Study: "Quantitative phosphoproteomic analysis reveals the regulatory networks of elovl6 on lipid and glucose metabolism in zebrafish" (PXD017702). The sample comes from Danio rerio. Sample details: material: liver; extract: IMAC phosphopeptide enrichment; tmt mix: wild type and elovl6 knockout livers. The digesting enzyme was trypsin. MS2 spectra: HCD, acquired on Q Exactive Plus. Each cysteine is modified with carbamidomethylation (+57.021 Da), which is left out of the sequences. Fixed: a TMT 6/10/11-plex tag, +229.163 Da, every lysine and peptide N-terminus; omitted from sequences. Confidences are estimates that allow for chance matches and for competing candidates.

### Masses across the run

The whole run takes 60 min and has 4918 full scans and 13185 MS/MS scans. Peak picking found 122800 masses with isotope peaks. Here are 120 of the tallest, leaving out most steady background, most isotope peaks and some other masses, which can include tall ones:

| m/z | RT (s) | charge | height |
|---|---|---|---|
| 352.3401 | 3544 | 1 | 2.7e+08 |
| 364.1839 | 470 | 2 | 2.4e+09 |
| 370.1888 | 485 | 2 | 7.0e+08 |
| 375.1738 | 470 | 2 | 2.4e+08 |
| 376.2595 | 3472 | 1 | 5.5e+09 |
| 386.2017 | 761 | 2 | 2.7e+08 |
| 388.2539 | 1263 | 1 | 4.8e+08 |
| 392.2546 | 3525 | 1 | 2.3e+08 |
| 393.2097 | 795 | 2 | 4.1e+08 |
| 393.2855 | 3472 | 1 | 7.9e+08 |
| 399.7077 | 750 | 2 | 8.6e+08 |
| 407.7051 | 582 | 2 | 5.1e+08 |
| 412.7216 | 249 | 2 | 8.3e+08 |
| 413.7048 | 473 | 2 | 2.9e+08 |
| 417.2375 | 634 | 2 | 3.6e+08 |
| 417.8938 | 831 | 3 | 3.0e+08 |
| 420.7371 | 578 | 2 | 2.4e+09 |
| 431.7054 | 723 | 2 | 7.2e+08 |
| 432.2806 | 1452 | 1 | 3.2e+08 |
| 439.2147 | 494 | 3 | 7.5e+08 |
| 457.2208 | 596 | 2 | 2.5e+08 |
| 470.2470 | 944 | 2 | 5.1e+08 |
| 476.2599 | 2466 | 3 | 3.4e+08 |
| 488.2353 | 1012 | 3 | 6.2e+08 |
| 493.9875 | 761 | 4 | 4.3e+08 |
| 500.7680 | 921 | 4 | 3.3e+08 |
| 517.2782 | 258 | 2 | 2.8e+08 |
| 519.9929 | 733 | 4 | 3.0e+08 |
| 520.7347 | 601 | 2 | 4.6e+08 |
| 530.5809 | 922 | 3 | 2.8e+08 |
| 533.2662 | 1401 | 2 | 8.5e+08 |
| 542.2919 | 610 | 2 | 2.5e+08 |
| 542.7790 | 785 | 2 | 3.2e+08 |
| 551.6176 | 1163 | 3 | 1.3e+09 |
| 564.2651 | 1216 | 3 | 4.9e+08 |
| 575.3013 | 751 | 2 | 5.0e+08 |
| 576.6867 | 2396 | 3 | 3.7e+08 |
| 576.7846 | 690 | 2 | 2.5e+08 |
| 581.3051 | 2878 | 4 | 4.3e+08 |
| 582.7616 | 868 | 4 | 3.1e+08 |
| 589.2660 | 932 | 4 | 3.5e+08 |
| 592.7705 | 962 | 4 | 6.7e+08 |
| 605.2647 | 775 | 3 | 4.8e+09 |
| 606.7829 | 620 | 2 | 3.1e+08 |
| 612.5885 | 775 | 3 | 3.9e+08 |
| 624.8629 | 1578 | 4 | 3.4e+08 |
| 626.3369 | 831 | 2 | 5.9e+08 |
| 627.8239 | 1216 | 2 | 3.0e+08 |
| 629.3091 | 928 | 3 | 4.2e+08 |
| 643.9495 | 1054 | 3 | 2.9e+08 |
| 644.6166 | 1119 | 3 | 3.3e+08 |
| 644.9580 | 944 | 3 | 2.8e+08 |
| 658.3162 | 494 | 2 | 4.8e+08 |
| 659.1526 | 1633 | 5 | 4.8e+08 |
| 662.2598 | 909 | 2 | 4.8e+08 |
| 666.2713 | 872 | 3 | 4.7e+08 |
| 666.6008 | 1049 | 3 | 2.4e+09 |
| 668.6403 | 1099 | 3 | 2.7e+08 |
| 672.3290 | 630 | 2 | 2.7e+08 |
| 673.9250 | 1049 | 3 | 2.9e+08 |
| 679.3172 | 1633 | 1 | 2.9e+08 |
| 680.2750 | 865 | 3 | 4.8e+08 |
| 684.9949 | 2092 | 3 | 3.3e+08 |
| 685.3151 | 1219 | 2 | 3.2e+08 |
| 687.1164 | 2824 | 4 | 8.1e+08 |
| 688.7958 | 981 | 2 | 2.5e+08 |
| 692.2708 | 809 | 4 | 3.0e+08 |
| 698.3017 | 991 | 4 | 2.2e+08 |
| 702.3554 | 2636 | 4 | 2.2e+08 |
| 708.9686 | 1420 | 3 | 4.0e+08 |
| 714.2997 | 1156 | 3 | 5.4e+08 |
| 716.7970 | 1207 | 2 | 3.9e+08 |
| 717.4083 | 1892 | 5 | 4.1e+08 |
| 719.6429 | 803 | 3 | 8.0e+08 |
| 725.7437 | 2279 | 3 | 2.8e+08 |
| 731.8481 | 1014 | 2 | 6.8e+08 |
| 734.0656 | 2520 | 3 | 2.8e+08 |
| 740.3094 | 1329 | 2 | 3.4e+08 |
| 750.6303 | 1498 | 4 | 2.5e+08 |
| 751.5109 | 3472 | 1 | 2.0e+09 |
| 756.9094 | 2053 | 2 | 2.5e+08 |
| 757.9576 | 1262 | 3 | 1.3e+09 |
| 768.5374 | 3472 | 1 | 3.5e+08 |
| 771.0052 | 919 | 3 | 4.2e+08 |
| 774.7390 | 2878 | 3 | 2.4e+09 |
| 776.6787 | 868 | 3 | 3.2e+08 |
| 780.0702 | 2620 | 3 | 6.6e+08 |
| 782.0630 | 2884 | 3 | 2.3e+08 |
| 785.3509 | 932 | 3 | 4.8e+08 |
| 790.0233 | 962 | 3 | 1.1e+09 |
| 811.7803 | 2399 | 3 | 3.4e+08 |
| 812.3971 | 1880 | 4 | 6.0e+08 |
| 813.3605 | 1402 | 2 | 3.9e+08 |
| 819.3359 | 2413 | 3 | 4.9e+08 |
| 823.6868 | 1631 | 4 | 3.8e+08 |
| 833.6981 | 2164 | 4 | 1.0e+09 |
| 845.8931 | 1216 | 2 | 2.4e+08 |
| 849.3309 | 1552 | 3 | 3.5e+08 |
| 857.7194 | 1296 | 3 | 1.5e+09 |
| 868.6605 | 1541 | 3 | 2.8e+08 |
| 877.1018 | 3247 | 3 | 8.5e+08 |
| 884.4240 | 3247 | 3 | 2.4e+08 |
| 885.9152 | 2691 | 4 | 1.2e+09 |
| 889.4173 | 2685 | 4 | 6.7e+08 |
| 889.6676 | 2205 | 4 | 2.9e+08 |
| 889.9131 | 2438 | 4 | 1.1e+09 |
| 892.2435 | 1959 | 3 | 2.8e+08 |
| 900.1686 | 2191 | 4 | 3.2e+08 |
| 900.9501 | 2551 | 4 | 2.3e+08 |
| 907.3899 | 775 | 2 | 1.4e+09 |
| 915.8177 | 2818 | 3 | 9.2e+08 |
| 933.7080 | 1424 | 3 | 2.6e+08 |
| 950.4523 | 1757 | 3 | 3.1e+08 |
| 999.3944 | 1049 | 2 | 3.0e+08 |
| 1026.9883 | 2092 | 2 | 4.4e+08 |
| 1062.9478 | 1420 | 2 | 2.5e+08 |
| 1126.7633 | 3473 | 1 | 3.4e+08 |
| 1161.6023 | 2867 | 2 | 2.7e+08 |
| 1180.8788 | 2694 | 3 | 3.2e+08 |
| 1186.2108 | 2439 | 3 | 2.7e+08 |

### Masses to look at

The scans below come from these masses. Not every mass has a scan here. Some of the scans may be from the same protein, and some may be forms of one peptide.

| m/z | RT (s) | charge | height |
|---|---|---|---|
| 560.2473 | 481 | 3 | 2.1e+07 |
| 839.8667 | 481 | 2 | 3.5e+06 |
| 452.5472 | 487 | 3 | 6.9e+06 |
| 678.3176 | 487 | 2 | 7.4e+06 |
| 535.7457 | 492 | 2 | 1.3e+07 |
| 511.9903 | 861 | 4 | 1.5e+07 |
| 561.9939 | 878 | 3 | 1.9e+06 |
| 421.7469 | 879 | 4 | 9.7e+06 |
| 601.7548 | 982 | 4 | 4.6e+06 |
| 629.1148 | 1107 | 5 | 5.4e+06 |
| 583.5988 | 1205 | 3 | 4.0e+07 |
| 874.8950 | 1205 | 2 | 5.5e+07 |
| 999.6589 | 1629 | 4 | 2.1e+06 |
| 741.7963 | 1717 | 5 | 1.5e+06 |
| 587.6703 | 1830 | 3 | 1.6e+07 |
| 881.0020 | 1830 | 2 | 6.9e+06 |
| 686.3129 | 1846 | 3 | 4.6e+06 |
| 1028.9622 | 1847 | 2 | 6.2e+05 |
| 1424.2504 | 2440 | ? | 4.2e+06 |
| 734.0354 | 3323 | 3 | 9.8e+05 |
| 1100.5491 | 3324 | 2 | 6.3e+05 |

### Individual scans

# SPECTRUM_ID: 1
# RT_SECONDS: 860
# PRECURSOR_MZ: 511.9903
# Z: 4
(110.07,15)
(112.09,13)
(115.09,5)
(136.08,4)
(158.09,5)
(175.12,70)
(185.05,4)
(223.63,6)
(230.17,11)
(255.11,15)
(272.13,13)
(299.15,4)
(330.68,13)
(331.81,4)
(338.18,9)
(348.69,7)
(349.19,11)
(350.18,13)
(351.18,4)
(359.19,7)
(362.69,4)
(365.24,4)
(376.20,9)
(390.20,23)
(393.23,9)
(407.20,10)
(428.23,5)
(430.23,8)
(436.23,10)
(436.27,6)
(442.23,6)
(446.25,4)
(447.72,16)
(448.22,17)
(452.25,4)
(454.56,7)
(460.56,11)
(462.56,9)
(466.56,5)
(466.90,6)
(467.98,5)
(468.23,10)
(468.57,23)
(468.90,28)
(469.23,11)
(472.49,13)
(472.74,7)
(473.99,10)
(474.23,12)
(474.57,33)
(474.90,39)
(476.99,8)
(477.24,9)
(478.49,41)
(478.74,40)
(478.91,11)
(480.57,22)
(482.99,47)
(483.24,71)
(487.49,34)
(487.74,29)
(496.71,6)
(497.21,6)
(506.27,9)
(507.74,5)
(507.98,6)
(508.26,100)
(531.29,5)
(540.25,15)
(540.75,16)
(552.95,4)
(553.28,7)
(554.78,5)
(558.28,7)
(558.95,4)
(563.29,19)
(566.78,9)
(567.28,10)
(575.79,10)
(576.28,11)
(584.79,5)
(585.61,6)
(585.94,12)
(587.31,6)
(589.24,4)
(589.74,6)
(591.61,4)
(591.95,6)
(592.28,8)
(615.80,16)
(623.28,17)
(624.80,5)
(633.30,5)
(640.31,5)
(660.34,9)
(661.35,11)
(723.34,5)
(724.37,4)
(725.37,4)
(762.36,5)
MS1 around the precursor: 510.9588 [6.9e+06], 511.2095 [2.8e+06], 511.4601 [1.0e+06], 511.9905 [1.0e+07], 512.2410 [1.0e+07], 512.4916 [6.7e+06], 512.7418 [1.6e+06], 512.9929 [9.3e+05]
Peak identities: 175.12 y1, 446.25 y3, 223.63 y3^2, 359.19 y5^2, 393.23 b1, 508.26 b2, 623.28 b3, 390.20 b4^2, 158.09 y1-NH3, 272.13 y2-H2O, 428.23 y3-H2O, 350.18 y5-H2O^2, 584.79 y10-H3PO4^2, 762.36 b4-NH3, 558.28 b8-H3PO4^2, 615.80 b9-H3PO4^2, 365.24 a1, 487.49 precursor-H3PO4^4, 507.74 precursor-NH3^4, 112.09 imm(R-NH3), 136.08 imm(Y), 230.17 cleaved tag, 487.74 precursor-H3PO4^4+i, 507.98 precursor-NH3^4+i
Hits:
- YDDRPIGS(+79.97)DRDRDR [confident]

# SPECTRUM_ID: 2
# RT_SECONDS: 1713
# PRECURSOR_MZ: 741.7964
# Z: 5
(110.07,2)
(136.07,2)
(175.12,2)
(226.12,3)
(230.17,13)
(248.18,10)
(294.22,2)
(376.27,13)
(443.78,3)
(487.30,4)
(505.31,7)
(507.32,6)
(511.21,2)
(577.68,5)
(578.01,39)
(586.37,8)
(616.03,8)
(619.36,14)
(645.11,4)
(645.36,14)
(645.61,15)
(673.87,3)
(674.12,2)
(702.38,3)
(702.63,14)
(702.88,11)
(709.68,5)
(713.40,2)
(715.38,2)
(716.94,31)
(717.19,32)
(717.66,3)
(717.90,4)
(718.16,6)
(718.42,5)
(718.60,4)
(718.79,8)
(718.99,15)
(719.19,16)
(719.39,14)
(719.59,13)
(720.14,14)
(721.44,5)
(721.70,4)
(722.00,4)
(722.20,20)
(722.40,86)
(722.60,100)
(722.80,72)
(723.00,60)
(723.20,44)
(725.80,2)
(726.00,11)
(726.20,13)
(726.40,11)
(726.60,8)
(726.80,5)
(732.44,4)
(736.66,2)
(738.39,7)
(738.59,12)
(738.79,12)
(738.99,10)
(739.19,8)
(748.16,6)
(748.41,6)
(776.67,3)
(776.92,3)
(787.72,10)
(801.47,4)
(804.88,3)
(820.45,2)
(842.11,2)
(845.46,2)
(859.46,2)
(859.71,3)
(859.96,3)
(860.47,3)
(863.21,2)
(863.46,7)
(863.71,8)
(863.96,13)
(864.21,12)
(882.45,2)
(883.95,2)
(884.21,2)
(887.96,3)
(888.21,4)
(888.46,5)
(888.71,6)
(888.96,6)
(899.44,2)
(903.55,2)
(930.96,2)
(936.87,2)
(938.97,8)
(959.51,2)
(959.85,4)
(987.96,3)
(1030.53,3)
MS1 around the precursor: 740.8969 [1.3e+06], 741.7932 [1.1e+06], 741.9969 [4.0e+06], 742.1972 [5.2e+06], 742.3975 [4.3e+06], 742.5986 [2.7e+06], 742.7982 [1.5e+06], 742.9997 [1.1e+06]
Peak identities: 376.27 y1, 505.31 y2, 619.36 y3, 732.44 y4, 899.44 y5, 987.96 y12^2, 294.22 b1^2, 443.78 b4^2, 507.32 b7^3, 577.68 b9^3, 487.30 y2-H2O, 801.47 y5-H3PO4, 1030.53 y7-H3PO4, 938.97 y12-H3PO4^2, 722.20 precursor-H3PO4^5, 738.39 precursor-NH3^5, 136.07 imm(Y), 230.17 cleaved tag, 738.59 precursor-NH3^5+i, 738.79 precursor-NH3^5+2i, 738.99 precursor-NH3^5+3i
Hits:
- KQGNIYKPNNKEMDNDS(+79.97)INEK [probable]

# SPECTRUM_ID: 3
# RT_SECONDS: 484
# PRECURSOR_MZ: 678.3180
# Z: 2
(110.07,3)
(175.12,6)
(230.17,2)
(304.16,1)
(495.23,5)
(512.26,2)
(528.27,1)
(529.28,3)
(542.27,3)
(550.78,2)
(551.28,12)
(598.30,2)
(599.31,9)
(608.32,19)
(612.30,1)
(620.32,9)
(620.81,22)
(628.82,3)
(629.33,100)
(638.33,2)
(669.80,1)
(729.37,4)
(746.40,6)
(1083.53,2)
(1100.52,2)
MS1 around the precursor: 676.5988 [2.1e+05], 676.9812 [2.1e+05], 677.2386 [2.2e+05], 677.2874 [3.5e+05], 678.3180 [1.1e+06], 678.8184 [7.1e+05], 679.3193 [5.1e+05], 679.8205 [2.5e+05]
Peak identities: 175.12 y1, 304.16 y2, 729.37 b7, 529.28 y4-H3PO4, 1083.53 b10-H3PO4, 542.27 b10-H3PO4^2, 629.33 precursor-H3PO4^2, 669.80 precursor-NH3^2, 230.17 cleaved tag
Hits:
- GGAGAGES(+79.97)RER [probable]

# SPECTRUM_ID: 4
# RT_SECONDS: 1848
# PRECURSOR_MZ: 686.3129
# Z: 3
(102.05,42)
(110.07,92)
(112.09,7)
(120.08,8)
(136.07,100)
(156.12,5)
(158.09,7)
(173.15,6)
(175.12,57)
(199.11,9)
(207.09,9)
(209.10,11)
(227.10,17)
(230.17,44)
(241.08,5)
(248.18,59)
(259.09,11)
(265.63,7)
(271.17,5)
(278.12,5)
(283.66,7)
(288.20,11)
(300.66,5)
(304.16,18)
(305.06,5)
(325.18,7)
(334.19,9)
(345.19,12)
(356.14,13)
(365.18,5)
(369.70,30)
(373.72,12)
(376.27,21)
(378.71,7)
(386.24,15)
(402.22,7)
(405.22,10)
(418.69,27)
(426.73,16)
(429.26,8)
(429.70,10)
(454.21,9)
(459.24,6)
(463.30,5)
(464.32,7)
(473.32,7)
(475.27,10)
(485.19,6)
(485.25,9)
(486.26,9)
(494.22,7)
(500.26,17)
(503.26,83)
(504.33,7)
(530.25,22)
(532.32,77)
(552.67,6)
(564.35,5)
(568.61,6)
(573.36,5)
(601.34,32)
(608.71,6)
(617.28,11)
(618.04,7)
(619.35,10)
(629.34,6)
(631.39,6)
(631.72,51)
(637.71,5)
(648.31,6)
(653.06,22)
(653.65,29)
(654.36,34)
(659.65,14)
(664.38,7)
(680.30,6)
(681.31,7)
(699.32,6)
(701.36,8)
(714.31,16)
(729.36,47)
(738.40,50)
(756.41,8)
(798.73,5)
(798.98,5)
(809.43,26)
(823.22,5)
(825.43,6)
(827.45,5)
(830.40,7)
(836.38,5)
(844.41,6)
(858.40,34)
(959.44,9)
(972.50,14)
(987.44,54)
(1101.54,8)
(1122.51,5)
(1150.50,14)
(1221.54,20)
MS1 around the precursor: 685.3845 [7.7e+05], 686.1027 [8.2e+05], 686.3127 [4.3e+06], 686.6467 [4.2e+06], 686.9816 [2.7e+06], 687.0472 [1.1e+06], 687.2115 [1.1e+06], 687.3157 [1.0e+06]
Peak identities: 175.12 y1, 288.20 y2, 532.32 y4, 699.32 y5, 836.38 y6, 418.69 y6^2, 454.21 y7^2, 345.19 b1, 402.22 b2, 503.26 b3, 729.36 b5, 858.40 b6, 987.44 b7, 1150.50 b8, 1221.54 b9, 158.09 y1-NH3, 271.17 y2-NH3, 601.34 y5-H3PO4, 681.31 y5-H2O, 738.40 y6-H3PO4, 369.70 y6-H3PO4^2, 809.43 y7-H3PO4, 405.22 y7-H3PO4^2, 972.50 y8-H3PO4, 1101.54 y9-H3PO4, 485.25 b3-H2O, 714.31 b11-H3PO4^2, 475.27 a3, 701.36 a5, 830.40 a6, 959.44 a7, 1122.51 a8, 653.65 precursor-H3PO4^3, 680.30 precursor-H2O^3, 199.11 internal TP, 209.10 internal AH, 227.10 internal PE, 241.08 internal EE-H2O, 259.09 internal EE, 305.06 internal HS(+79.97), 356.14 internal PEE, 485.19 internal PEEE, 102.05 imm(E), 110.07 imm(H), 112.09 imm(R-NH3), 120.08 imm(F), 136.07 imm(Y), 230.17 cleaved tag
Hits:
- DGTPEEEYAHS(+79.97)PFIR [confident]

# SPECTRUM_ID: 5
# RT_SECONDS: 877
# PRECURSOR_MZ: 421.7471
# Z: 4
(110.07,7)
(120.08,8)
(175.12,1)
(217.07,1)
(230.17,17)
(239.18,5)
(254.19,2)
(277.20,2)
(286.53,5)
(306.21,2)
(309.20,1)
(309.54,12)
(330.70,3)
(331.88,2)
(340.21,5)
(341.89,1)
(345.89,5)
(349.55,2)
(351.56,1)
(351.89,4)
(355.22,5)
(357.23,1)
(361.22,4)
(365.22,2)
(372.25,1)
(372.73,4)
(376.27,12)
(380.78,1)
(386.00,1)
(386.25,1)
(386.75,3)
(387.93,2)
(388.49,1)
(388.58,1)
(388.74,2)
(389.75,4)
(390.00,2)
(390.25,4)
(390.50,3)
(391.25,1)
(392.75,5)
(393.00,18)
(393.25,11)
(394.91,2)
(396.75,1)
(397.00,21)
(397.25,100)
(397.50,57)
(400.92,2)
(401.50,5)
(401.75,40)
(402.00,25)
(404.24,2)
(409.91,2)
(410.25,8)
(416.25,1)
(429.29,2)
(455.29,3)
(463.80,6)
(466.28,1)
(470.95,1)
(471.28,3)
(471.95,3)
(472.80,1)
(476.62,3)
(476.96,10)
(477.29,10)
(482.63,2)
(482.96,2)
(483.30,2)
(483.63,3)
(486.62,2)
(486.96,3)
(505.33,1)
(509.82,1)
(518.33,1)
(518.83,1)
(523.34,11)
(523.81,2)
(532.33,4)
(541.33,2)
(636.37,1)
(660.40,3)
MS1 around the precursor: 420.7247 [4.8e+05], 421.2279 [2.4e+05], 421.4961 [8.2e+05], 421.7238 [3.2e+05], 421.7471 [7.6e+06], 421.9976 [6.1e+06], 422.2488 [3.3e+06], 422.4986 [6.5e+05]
Peak identities: 376.27 y1, 523.34 y2, 660.40 y3, 330.70 y3^2, 429.29 b3^2, 286.53 b3^3, 505.33 y2-H2O, 365.22 y4-H3PO4^2, 463.80 b4-H3PO4^2, 532.33 b5-H3PO4^2, 397.25 precursor-H3PO4^4, 110.07 imm(H), 120.08 imm(F), 230.17 cleaved tag, 397.50 precursor-H3PO4^4+i
Hits:
- RKNS(+79.97)HFK [probable]

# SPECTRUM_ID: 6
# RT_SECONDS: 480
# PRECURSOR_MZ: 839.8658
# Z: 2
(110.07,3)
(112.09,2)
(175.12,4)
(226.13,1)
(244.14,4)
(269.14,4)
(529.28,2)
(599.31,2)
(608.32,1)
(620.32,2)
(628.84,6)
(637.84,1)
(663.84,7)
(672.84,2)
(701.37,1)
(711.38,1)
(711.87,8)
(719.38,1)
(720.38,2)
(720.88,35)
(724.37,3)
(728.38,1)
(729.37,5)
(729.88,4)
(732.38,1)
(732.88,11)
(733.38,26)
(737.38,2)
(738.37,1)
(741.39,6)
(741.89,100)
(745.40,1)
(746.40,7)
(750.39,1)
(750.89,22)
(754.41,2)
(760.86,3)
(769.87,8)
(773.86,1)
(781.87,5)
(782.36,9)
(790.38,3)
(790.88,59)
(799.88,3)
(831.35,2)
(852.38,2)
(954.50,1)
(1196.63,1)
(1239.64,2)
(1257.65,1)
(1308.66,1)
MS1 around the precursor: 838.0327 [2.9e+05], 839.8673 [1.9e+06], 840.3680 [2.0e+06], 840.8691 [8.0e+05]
Peak identities: 175.12 y1, 729.37 b7, 244.14 y2-H3PO4, 529.28 y4-H3PO4, 852.38 y6-H3PO4, 954.50 b9-H3PO4, 1239.64 b11-H3PO4, 620.32 b11-H3PO4^2, 701.37 a7, 790.88 precursor-H3PO4^2, 831.35 precursor-NH3^2, 112.09 imm(R-NH3)
Hits:
- GGAGAGES(+79.97)RERS(+79.97)R [probable]

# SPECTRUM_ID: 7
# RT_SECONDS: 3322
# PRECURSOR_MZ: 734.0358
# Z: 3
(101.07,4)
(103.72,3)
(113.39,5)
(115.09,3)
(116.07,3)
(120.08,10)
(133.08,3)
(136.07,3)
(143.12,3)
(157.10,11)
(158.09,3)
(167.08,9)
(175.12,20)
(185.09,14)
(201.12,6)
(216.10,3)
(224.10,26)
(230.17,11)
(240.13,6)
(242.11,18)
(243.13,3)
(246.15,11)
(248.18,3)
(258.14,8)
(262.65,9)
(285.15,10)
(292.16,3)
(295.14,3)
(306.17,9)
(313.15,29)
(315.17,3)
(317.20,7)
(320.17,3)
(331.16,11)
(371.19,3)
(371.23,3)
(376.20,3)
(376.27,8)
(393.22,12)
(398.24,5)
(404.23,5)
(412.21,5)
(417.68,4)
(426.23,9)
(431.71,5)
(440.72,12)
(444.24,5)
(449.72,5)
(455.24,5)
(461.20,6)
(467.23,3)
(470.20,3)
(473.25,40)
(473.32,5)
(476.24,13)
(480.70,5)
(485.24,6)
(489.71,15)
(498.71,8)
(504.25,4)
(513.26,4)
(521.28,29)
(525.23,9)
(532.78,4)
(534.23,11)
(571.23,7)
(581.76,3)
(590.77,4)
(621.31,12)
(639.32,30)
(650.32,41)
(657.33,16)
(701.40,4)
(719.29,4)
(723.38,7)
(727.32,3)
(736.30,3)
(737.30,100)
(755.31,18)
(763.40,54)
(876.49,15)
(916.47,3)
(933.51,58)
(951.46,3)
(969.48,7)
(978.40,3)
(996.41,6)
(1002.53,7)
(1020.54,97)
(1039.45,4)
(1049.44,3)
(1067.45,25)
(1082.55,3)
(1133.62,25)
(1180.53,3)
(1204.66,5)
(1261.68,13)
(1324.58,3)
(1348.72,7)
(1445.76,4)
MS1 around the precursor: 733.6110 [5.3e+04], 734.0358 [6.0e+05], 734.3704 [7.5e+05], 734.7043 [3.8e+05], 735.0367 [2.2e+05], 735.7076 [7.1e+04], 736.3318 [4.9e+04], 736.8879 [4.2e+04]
Peak identities: 175.12 y1, 246.15 y2, 393.22 y3, 521.28 y4, 650.32 y5, 763.40 y6, 876.49 y7, 933.51 y8, 1020.54 y9, 1133.62 y10, 1204.66 y11, 1261.68 y12, 1348.72 y13, 1445.76 y14, 723.38 y14^2, 317.20 b1, 404.23 b2, 571.23 b3, 755.31 b5, 996.41 b8, 1067.45 b9, 1180.53 b10, 1324.58 b12, 158.09 y1-NH3, 376.20 y3-NH3, 504.25 y4-NH3, 916.47 y8-NH3, 1002.53 y9-H2O, 473.25 b3-H3PO4, 657.33 b5-H3PO4, 737.30 b5-H2O, 978.40 b8-H2O, 969.48 b9-H3PO4, 1049.44 b9-H2O, 1082.55 b10-H3PO4, 727.32 a5, 1039.45 a9, 157.10 internal PS-CO, 167.08 internal PS-H2O, 185.09 internal PS, 201.12 internal LS, 216.10 internal SGA, 224.10 internal PSG-H2O, 240.13 internal LSG-H2O, 242.11 internal PSG, 243.13 internal LE, 258.14 internal LSG, 313.15 internal PSGA, 371.19 internal LEQ, 371.23 internal LSGL, 426.23 internal PSGAL, 513.26 internal PSGALS, 101.07 imm(Q), 120.08 imm(F), 230.17 cleaved tag
Hits:
- SSS(+79.97)PSPSGALSGLLEQFAR [confident]

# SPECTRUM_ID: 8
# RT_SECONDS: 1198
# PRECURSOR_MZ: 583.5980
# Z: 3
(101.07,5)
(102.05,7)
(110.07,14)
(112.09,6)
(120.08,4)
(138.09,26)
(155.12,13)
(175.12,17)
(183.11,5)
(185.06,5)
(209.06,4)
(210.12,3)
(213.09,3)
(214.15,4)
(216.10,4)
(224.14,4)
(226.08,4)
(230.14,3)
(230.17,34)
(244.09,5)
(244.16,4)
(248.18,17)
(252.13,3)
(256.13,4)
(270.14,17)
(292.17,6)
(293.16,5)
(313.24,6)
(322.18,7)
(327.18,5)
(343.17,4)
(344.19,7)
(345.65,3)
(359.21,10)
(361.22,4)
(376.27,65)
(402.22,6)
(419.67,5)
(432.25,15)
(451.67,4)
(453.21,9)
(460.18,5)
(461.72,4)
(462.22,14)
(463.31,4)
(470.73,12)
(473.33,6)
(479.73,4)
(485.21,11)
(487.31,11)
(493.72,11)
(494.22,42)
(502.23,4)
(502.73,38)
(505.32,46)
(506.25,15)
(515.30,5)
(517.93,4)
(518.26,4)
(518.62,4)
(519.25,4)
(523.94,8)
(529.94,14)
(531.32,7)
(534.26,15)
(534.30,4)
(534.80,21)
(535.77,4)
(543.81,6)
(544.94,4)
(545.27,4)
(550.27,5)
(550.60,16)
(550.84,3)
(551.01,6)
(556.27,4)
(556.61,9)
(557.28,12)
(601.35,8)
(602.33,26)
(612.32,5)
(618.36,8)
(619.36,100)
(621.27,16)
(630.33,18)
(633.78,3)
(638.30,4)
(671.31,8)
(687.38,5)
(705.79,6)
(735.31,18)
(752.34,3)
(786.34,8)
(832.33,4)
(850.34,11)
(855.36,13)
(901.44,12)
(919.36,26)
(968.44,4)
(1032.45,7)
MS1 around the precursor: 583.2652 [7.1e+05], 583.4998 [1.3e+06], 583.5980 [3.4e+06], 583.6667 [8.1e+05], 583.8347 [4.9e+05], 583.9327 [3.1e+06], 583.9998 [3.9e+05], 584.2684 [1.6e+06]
Relative to scan 2, the neutral mass is about 1956.17 Da lighter. The peaks in common include scan 2's y1, y2 and y3.
Peak identities: 376.27 y1, 505.32 y2, 619.36 y3, 359.21 b1, 506.25 b2, 621.27 b3, 735.31 b4, 850.34 b5, 487.31 y2-H2O, 244.16 y2-H2O^2, 601.35 y3-H2O, 602.33 y3-NH3, 557.28 b3-CH4SO, 786.34 b5-CH4SO, 832.33 b5-H2O, 919.36 b6-H3PO4, 1032.45 b7-H3PO4, 102.05 imm(E), 230.17 cleaved tag
Hits:
- EM(+15.99)DNDS(+79.97)INEK [confident]

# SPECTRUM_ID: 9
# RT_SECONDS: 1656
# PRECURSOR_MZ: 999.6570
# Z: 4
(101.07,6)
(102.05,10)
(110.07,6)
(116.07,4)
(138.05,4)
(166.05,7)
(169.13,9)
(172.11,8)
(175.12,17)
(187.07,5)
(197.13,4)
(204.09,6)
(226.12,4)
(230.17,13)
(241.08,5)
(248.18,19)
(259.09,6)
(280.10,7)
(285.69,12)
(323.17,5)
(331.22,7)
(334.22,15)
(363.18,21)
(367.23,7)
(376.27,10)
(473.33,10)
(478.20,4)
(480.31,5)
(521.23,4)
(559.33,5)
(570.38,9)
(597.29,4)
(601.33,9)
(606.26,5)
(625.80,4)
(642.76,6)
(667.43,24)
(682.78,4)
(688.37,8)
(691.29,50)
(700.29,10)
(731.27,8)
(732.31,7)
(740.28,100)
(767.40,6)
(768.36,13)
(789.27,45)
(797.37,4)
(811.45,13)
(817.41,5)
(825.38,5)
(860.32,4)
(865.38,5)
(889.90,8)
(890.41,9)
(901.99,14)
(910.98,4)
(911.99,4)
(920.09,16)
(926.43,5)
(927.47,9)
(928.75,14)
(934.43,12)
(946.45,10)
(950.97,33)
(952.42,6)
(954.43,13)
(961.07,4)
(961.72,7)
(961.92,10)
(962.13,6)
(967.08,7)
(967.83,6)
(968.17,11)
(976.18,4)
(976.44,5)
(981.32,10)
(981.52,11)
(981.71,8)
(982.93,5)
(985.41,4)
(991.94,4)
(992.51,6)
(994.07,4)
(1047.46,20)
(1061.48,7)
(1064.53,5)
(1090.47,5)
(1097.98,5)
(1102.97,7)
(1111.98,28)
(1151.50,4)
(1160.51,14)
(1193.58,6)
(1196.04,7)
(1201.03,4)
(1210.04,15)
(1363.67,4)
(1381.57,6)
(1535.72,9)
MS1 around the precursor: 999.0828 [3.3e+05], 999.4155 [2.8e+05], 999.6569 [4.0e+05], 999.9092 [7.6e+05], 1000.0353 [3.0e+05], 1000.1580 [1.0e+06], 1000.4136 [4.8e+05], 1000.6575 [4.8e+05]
Peak identities: 175.12 y1, 363.18 y3, 478.20 y4, 606.26 y5, 789.27 y13^2, 367.23 b1, 480.31 b2, 927.47 b7, 1064.53 b8, 1193.58 b9, 597.29 b9^2, 625.80 b10^2, 1363.67 b11, 1535.72 b13, 768.36 b13^2, 825.38 b15^2, 889.90 b16^2, 954.43 b17^2, 982.93 b18^2, 1047.46 b19^2, 1111.98 b20^2, 1160.51 b21^2, 1210.04 b22^2, 732.31 y7-H3PO4, 740.28 y13-H3PO4^2, 1102.97 b20-H2O^2, 1151.50 b21-H2O^2, 1201.03 b22-H2O^2, 323.17 internal PPQ, 101.07 imm(Q), 102.05 imm(E), 110.07 imm(H), 230.17 cleaved tag, 890.41 b16^2+i
Hits:
- HITSSGDHEGLGN(+0.98)GGEEGEEPVPPQS(+79.97)EEGS(+79.97)QDGMR [probable]

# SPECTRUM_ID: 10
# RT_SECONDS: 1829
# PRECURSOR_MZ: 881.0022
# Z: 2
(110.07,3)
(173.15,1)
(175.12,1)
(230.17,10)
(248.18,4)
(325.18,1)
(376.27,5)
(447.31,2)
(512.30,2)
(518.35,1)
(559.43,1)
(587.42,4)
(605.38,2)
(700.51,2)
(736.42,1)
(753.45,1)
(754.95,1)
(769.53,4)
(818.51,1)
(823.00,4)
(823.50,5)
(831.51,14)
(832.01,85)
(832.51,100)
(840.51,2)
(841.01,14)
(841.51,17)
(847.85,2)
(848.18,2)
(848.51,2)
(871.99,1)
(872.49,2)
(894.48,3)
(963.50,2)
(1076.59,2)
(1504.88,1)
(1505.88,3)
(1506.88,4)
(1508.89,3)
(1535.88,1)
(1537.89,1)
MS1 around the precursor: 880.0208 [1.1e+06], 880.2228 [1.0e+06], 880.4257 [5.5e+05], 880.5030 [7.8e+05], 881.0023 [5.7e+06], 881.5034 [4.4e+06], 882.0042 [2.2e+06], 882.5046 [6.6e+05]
Peak identities: 376.27 y1, 447.31 y2, 518.35 y3, 605.38 y4, 736.42 y5, 894.48 y7, 587.42 b1, 700.51 b2, 963.50 y8-H3PO4, 1076.59 y9-H3PO4, 769.53 b3-H3PO4, 559.43 a1, 832.01 precursor-H3PO4^2, 871.99 precursor-H2O^2, 230.17 cleaved tag, 832.51 precursor-H3PO4^2+i, 872.49 precursor-H2O^2+i
Hits:
- KLS(+79.97)SAMSAAK [confident]

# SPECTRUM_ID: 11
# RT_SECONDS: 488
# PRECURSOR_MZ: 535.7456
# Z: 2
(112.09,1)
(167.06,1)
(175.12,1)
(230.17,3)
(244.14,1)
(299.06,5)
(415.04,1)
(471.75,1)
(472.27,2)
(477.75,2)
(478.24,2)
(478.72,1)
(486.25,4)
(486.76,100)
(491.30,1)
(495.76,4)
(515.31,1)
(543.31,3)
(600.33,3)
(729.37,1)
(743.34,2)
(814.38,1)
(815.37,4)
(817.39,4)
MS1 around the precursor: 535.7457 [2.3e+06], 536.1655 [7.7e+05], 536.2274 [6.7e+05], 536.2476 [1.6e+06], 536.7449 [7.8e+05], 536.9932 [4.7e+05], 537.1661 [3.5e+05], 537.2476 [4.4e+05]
Peak identities: 175.12 y1, 472.27 b4, 543.31 b5, 600.33 b6, 729.37 b7, 244.14 y2-H3PO4, 515.31 a5, 486.76 precursor-H3PO4^2, 112.09 imm(R-NH3), 230.17 cleaved tag
Hits:
- GGAGAGES(+79.97)R [confident]

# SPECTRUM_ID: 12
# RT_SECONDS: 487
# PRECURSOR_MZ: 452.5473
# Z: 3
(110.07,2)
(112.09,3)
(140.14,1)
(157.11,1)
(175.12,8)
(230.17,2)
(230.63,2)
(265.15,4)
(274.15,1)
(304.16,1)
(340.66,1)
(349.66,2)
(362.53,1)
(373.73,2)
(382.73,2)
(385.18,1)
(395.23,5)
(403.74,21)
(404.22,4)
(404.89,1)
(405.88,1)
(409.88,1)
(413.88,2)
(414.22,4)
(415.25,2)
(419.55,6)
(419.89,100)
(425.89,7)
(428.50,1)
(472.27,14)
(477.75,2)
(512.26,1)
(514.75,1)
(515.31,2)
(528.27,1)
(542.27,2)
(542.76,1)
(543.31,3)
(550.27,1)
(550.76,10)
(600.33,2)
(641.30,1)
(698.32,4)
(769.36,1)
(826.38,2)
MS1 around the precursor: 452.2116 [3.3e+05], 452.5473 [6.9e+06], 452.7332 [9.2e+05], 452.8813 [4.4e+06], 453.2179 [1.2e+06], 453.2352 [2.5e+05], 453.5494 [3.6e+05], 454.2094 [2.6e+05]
Compared with scan 11, the neutral mass is about 285.14 Da heavier. Recurring here: that scan's b4, b5, b6 and y1.
Peak identities: 175.12 y1, 304.16 y2, 230.63 y3^2, 415.25 b3, 472.27 b4, 543.31 b5, 600.33 b6, 157.11 y1-H2O, 265.15 y4-H3PO4^2, 477.75 b9-H3PO4^2, 542.27 b10-H3PO4^2, 515.31 a5, 419.89 precursor-H3PO4^3, 112.09 imm(R-NH3), 230.17 cleaved tag
Hits:
- GGAGAGES(+79.97)RER [confident]

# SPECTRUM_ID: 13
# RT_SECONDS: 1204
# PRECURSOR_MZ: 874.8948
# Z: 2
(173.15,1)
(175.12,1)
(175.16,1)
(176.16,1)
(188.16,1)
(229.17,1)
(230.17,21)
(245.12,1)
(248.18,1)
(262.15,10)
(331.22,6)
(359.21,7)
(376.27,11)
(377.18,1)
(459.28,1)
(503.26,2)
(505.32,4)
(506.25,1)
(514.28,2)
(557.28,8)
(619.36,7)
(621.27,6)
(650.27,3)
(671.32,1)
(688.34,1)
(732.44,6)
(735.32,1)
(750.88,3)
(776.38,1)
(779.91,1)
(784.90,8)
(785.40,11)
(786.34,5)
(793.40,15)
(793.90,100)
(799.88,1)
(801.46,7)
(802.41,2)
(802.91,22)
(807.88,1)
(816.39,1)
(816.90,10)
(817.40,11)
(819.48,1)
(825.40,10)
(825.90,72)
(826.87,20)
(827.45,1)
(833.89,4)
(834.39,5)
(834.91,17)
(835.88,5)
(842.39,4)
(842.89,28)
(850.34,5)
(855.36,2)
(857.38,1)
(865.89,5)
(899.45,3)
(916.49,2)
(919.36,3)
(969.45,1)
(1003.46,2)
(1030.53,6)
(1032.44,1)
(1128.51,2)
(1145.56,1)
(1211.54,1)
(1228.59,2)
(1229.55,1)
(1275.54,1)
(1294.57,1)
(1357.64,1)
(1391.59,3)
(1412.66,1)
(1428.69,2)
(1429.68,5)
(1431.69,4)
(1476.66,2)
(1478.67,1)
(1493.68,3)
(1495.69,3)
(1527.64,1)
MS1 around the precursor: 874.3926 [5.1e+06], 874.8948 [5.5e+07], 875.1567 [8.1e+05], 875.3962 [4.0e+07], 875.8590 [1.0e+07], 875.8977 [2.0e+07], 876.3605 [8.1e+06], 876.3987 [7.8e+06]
The same neutral mass as scan 8, at another charge and at about the same time. Shared peaks include that scan's b1, b2, b3, b4, b5, y1, y2 and y3.
Peak identities: 376.27 y1, 505.32 y2, 619.36 y3, 732.44 y4, 899.45 y5, 1128.51 y7, 359.21 b1, 506.25 b2, 621.27 b3, 735.32 b4, 850.34 b5, 801.46 y5-H3PO4, 916.49 y6-H3PO4, 1030.53 y7-H3PO4, 1145.56 y8-H3PO4, 557.28 b3-CH4SO, 671.32 b4-CH4SO, 919.36 b6-H3PO4, 1032.44 b7-H3PO4, 1275.54 b9-H3PO4, 331.22 a1, 825.90 precursor-H3PO4^2, 842.89 precursor-CH4SO^2, 865.89 precursor-H2O^2, 230.17 cleaved tag
Hits:
- EM(+15.99)DNDS(+79.97)INEK [confident]

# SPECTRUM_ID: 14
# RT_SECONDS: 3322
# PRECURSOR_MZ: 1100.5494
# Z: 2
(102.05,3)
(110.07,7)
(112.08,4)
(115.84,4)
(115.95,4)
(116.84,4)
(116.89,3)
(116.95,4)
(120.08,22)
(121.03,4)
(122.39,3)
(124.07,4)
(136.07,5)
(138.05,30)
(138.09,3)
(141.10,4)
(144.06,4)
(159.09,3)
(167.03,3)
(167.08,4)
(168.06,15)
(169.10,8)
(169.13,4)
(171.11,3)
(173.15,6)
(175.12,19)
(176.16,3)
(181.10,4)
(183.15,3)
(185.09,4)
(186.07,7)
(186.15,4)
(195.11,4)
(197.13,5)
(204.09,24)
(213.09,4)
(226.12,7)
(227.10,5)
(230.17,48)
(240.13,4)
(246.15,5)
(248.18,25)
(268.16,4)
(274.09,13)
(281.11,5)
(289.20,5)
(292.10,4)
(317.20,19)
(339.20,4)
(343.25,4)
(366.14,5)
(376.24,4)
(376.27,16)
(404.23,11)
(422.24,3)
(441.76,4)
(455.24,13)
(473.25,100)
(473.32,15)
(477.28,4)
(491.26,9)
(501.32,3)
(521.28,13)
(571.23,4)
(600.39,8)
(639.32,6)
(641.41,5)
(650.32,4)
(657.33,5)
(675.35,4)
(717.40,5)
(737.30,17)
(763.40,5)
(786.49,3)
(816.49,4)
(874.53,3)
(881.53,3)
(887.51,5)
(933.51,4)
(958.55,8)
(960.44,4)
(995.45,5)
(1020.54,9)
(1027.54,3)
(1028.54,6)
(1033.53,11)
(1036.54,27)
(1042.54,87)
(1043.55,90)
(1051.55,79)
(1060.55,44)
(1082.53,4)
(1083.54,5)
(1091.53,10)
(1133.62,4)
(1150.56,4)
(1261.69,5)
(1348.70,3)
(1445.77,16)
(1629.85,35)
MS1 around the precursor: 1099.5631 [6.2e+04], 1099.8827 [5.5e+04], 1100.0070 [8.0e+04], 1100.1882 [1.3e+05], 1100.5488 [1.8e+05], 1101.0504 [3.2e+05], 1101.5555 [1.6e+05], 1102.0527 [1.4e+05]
Same neutral mass as scan 7, at another charge and at about the same time. Recurring here: that scan's y4, y5, y8, y9, y10, y12, y13 and y14.
Peak identities: 175.12 y1, 246.15 y2, 521.28 y4, 650.32 y5, 933.51 y8, 1020.54 y9, 1133.62 y10, 1261.69 y12, 1348.70 y13, 1445.77 y14, 1629.85 y16, 317.20 b1, 404.23 b2, 571.23 b3, 473.25 b3-H3PO4, 657.33 b5-H3PO4, 737.30 b5-H2O, 289.20 a1, 376.24 a2, 1051.55 precursor-H3PO4^2, 1091.53 precursor-H2O^2, 102.05 imm(E), 120.08 imm(F), 230.17 cleaved tag
Hits:
- SSS(+79.97)PSPSGALSGLLEQFAR [confident]

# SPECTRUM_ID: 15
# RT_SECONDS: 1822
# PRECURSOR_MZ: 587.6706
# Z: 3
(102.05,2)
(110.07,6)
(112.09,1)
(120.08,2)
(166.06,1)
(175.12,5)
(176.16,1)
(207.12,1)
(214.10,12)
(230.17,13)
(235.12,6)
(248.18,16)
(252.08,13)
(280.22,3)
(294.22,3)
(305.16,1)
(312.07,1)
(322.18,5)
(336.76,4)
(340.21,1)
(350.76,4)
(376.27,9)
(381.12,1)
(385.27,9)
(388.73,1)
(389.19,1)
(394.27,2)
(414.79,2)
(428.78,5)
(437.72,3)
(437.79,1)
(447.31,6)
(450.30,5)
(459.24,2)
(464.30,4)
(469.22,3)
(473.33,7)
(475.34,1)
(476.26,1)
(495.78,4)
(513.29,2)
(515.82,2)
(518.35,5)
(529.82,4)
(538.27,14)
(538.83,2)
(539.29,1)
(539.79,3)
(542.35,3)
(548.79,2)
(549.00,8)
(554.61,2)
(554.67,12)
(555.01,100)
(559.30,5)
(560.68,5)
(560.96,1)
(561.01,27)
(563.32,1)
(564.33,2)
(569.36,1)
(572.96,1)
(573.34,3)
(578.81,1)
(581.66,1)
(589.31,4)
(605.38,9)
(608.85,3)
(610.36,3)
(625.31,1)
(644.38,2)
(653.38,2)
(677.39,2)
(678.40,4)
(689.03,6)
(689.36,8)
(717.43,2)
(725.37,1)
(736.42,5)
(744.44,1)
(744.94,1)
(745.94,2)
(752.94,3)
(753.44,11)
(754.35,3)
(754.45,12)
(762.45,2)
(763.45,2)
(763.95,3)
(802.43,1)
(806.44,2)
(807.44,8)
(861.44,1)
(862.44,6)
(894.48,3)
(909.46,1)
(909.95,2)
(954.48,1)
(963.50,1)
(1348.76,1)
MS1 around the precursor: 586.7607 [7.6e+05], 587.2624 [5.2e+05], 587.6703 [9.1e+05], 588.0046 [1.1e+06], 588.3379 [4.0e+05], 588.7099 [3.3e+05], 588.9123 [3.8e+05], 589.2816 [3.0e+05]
The same neutral mass as scan 10, at another charge and at about the same time. The peaks in common include that scan's y1, y2, y3, y4, y5 and y7.
Peak identities: 376.27 y1, 447.31 y2, 518.35 y3, 605.38 y4, 736.42 y5, 894.48 y7, 294.22 b1^2, 350.76 b2^2, 513.29 b5^2, 578.81 b6^2, 963.50 y8-H3PO4, 385.27 b3-H3PO4^2, 428.78 b4-H3PO4^2, 464.30 b5-H3PO4^2, 529.82 b6-H3PO4^2, 573.34 b7-H3PO4^2, 608.85 b8-H3PO4^2, 644.38 b9-H3PO4^2, 555.01 precursor-H3PO4^3, 581.66 precursor-H2O^3, 230.17 cleaved tag
Hits:
- KLS(+79.97)SAMSAAK [probable]
- KLSS(+79.97)AMSAAK [unlikely]
The doubt is over which residue is modified.

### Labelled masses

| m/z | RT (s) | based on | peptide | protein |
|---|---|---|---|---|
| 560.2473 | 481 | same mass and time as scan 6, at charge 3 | GGAGAGES(+79.97)RERS(+79.97)R | snrnp70 |
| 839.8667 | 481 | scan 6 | GGAGAGES(+79.97)RERS(+79.97)R | snrnp70 |
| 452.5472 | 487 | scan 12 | GGAGAGES(+79.97)RER | snrnp70 |
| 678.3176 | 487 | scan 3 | GGAGAGES(+79.97)RER | snrnp70 |
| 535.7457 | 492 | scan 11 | GGAGAGES(+79.97)R | snrnp70 |
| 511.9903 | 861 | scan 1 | YDDRPIGS(+79.97)DRDRDR | snrnp70 |
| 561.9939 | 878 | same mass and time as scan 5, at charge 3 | RKNS(+79.97)HFK | mtmr14 |
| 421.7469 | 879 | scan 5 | RKNS(+79.97)HFK | mtmr14 |
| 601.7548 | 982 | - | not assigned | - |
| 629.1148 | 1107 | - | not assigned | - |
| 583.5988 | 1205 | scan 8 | EM(+15.99)DNDS(+79.97)INEK | cav1 |
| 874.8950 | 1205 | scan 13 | EM(+15.99)DNDS(+79.97)INEK | cav1 |
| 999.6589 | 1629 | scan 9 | HITSSGDHEGLGN(+0.98)GGEEGEEPVPPQS(+79.97)EEGS(+79.97)QDGMR | snrnp70 |
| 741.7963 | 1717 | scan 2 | KQGNIYKPNNKEMDNDS(+79.97)INEK | cav1 |
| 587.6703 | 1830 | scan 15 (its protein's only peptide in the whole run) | KLS(+79.97)SAMSAAK (site uncertain) | mdh1aa (rests on one peptide) |
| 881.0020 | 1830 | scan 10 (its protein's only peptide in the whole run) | KLS(+79.97)SAMSAAK | mdh1aa (rests on one peptide) |
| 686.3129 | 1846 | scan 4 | DGTPEEEYAHS(+79.97)PFIR | cav1 |
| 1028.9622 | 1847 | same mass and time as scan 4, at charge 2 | DGTPEEEYAHS(+79.97)PFIR | cav1 |
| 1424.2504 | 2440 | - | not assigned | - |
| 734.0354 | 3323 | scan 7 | SSS(+79.97)PSPSGALSGLLEQFAR | mtmr14 |
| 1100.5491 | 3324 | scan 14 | SSS(+79.97)PSPSGALSGLLEQFAR | mtmr14 |

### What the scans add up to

- Scans 1, 3, 6, 9, 11 and 12: 5 peptides of U1 small nuclear ribonucleoprotein 70 kDa (snrnp70, Q6DRE8). These scans cover residues 219-232, 291-303 and 430-464 of its 495 residues.
- Scans 2, 4, 8 and 13: 3 peptides of Caveolin (cav1, Q6YLH9). These scans cover residues 7-42 of its 181 residues.
- Scans 5, 7 and 14: 2 peptides of Myotubularin-related protein 14 (mtmr14, E7F0C5). These scans cover residues 390-396 and 601-619 of its 630 residues.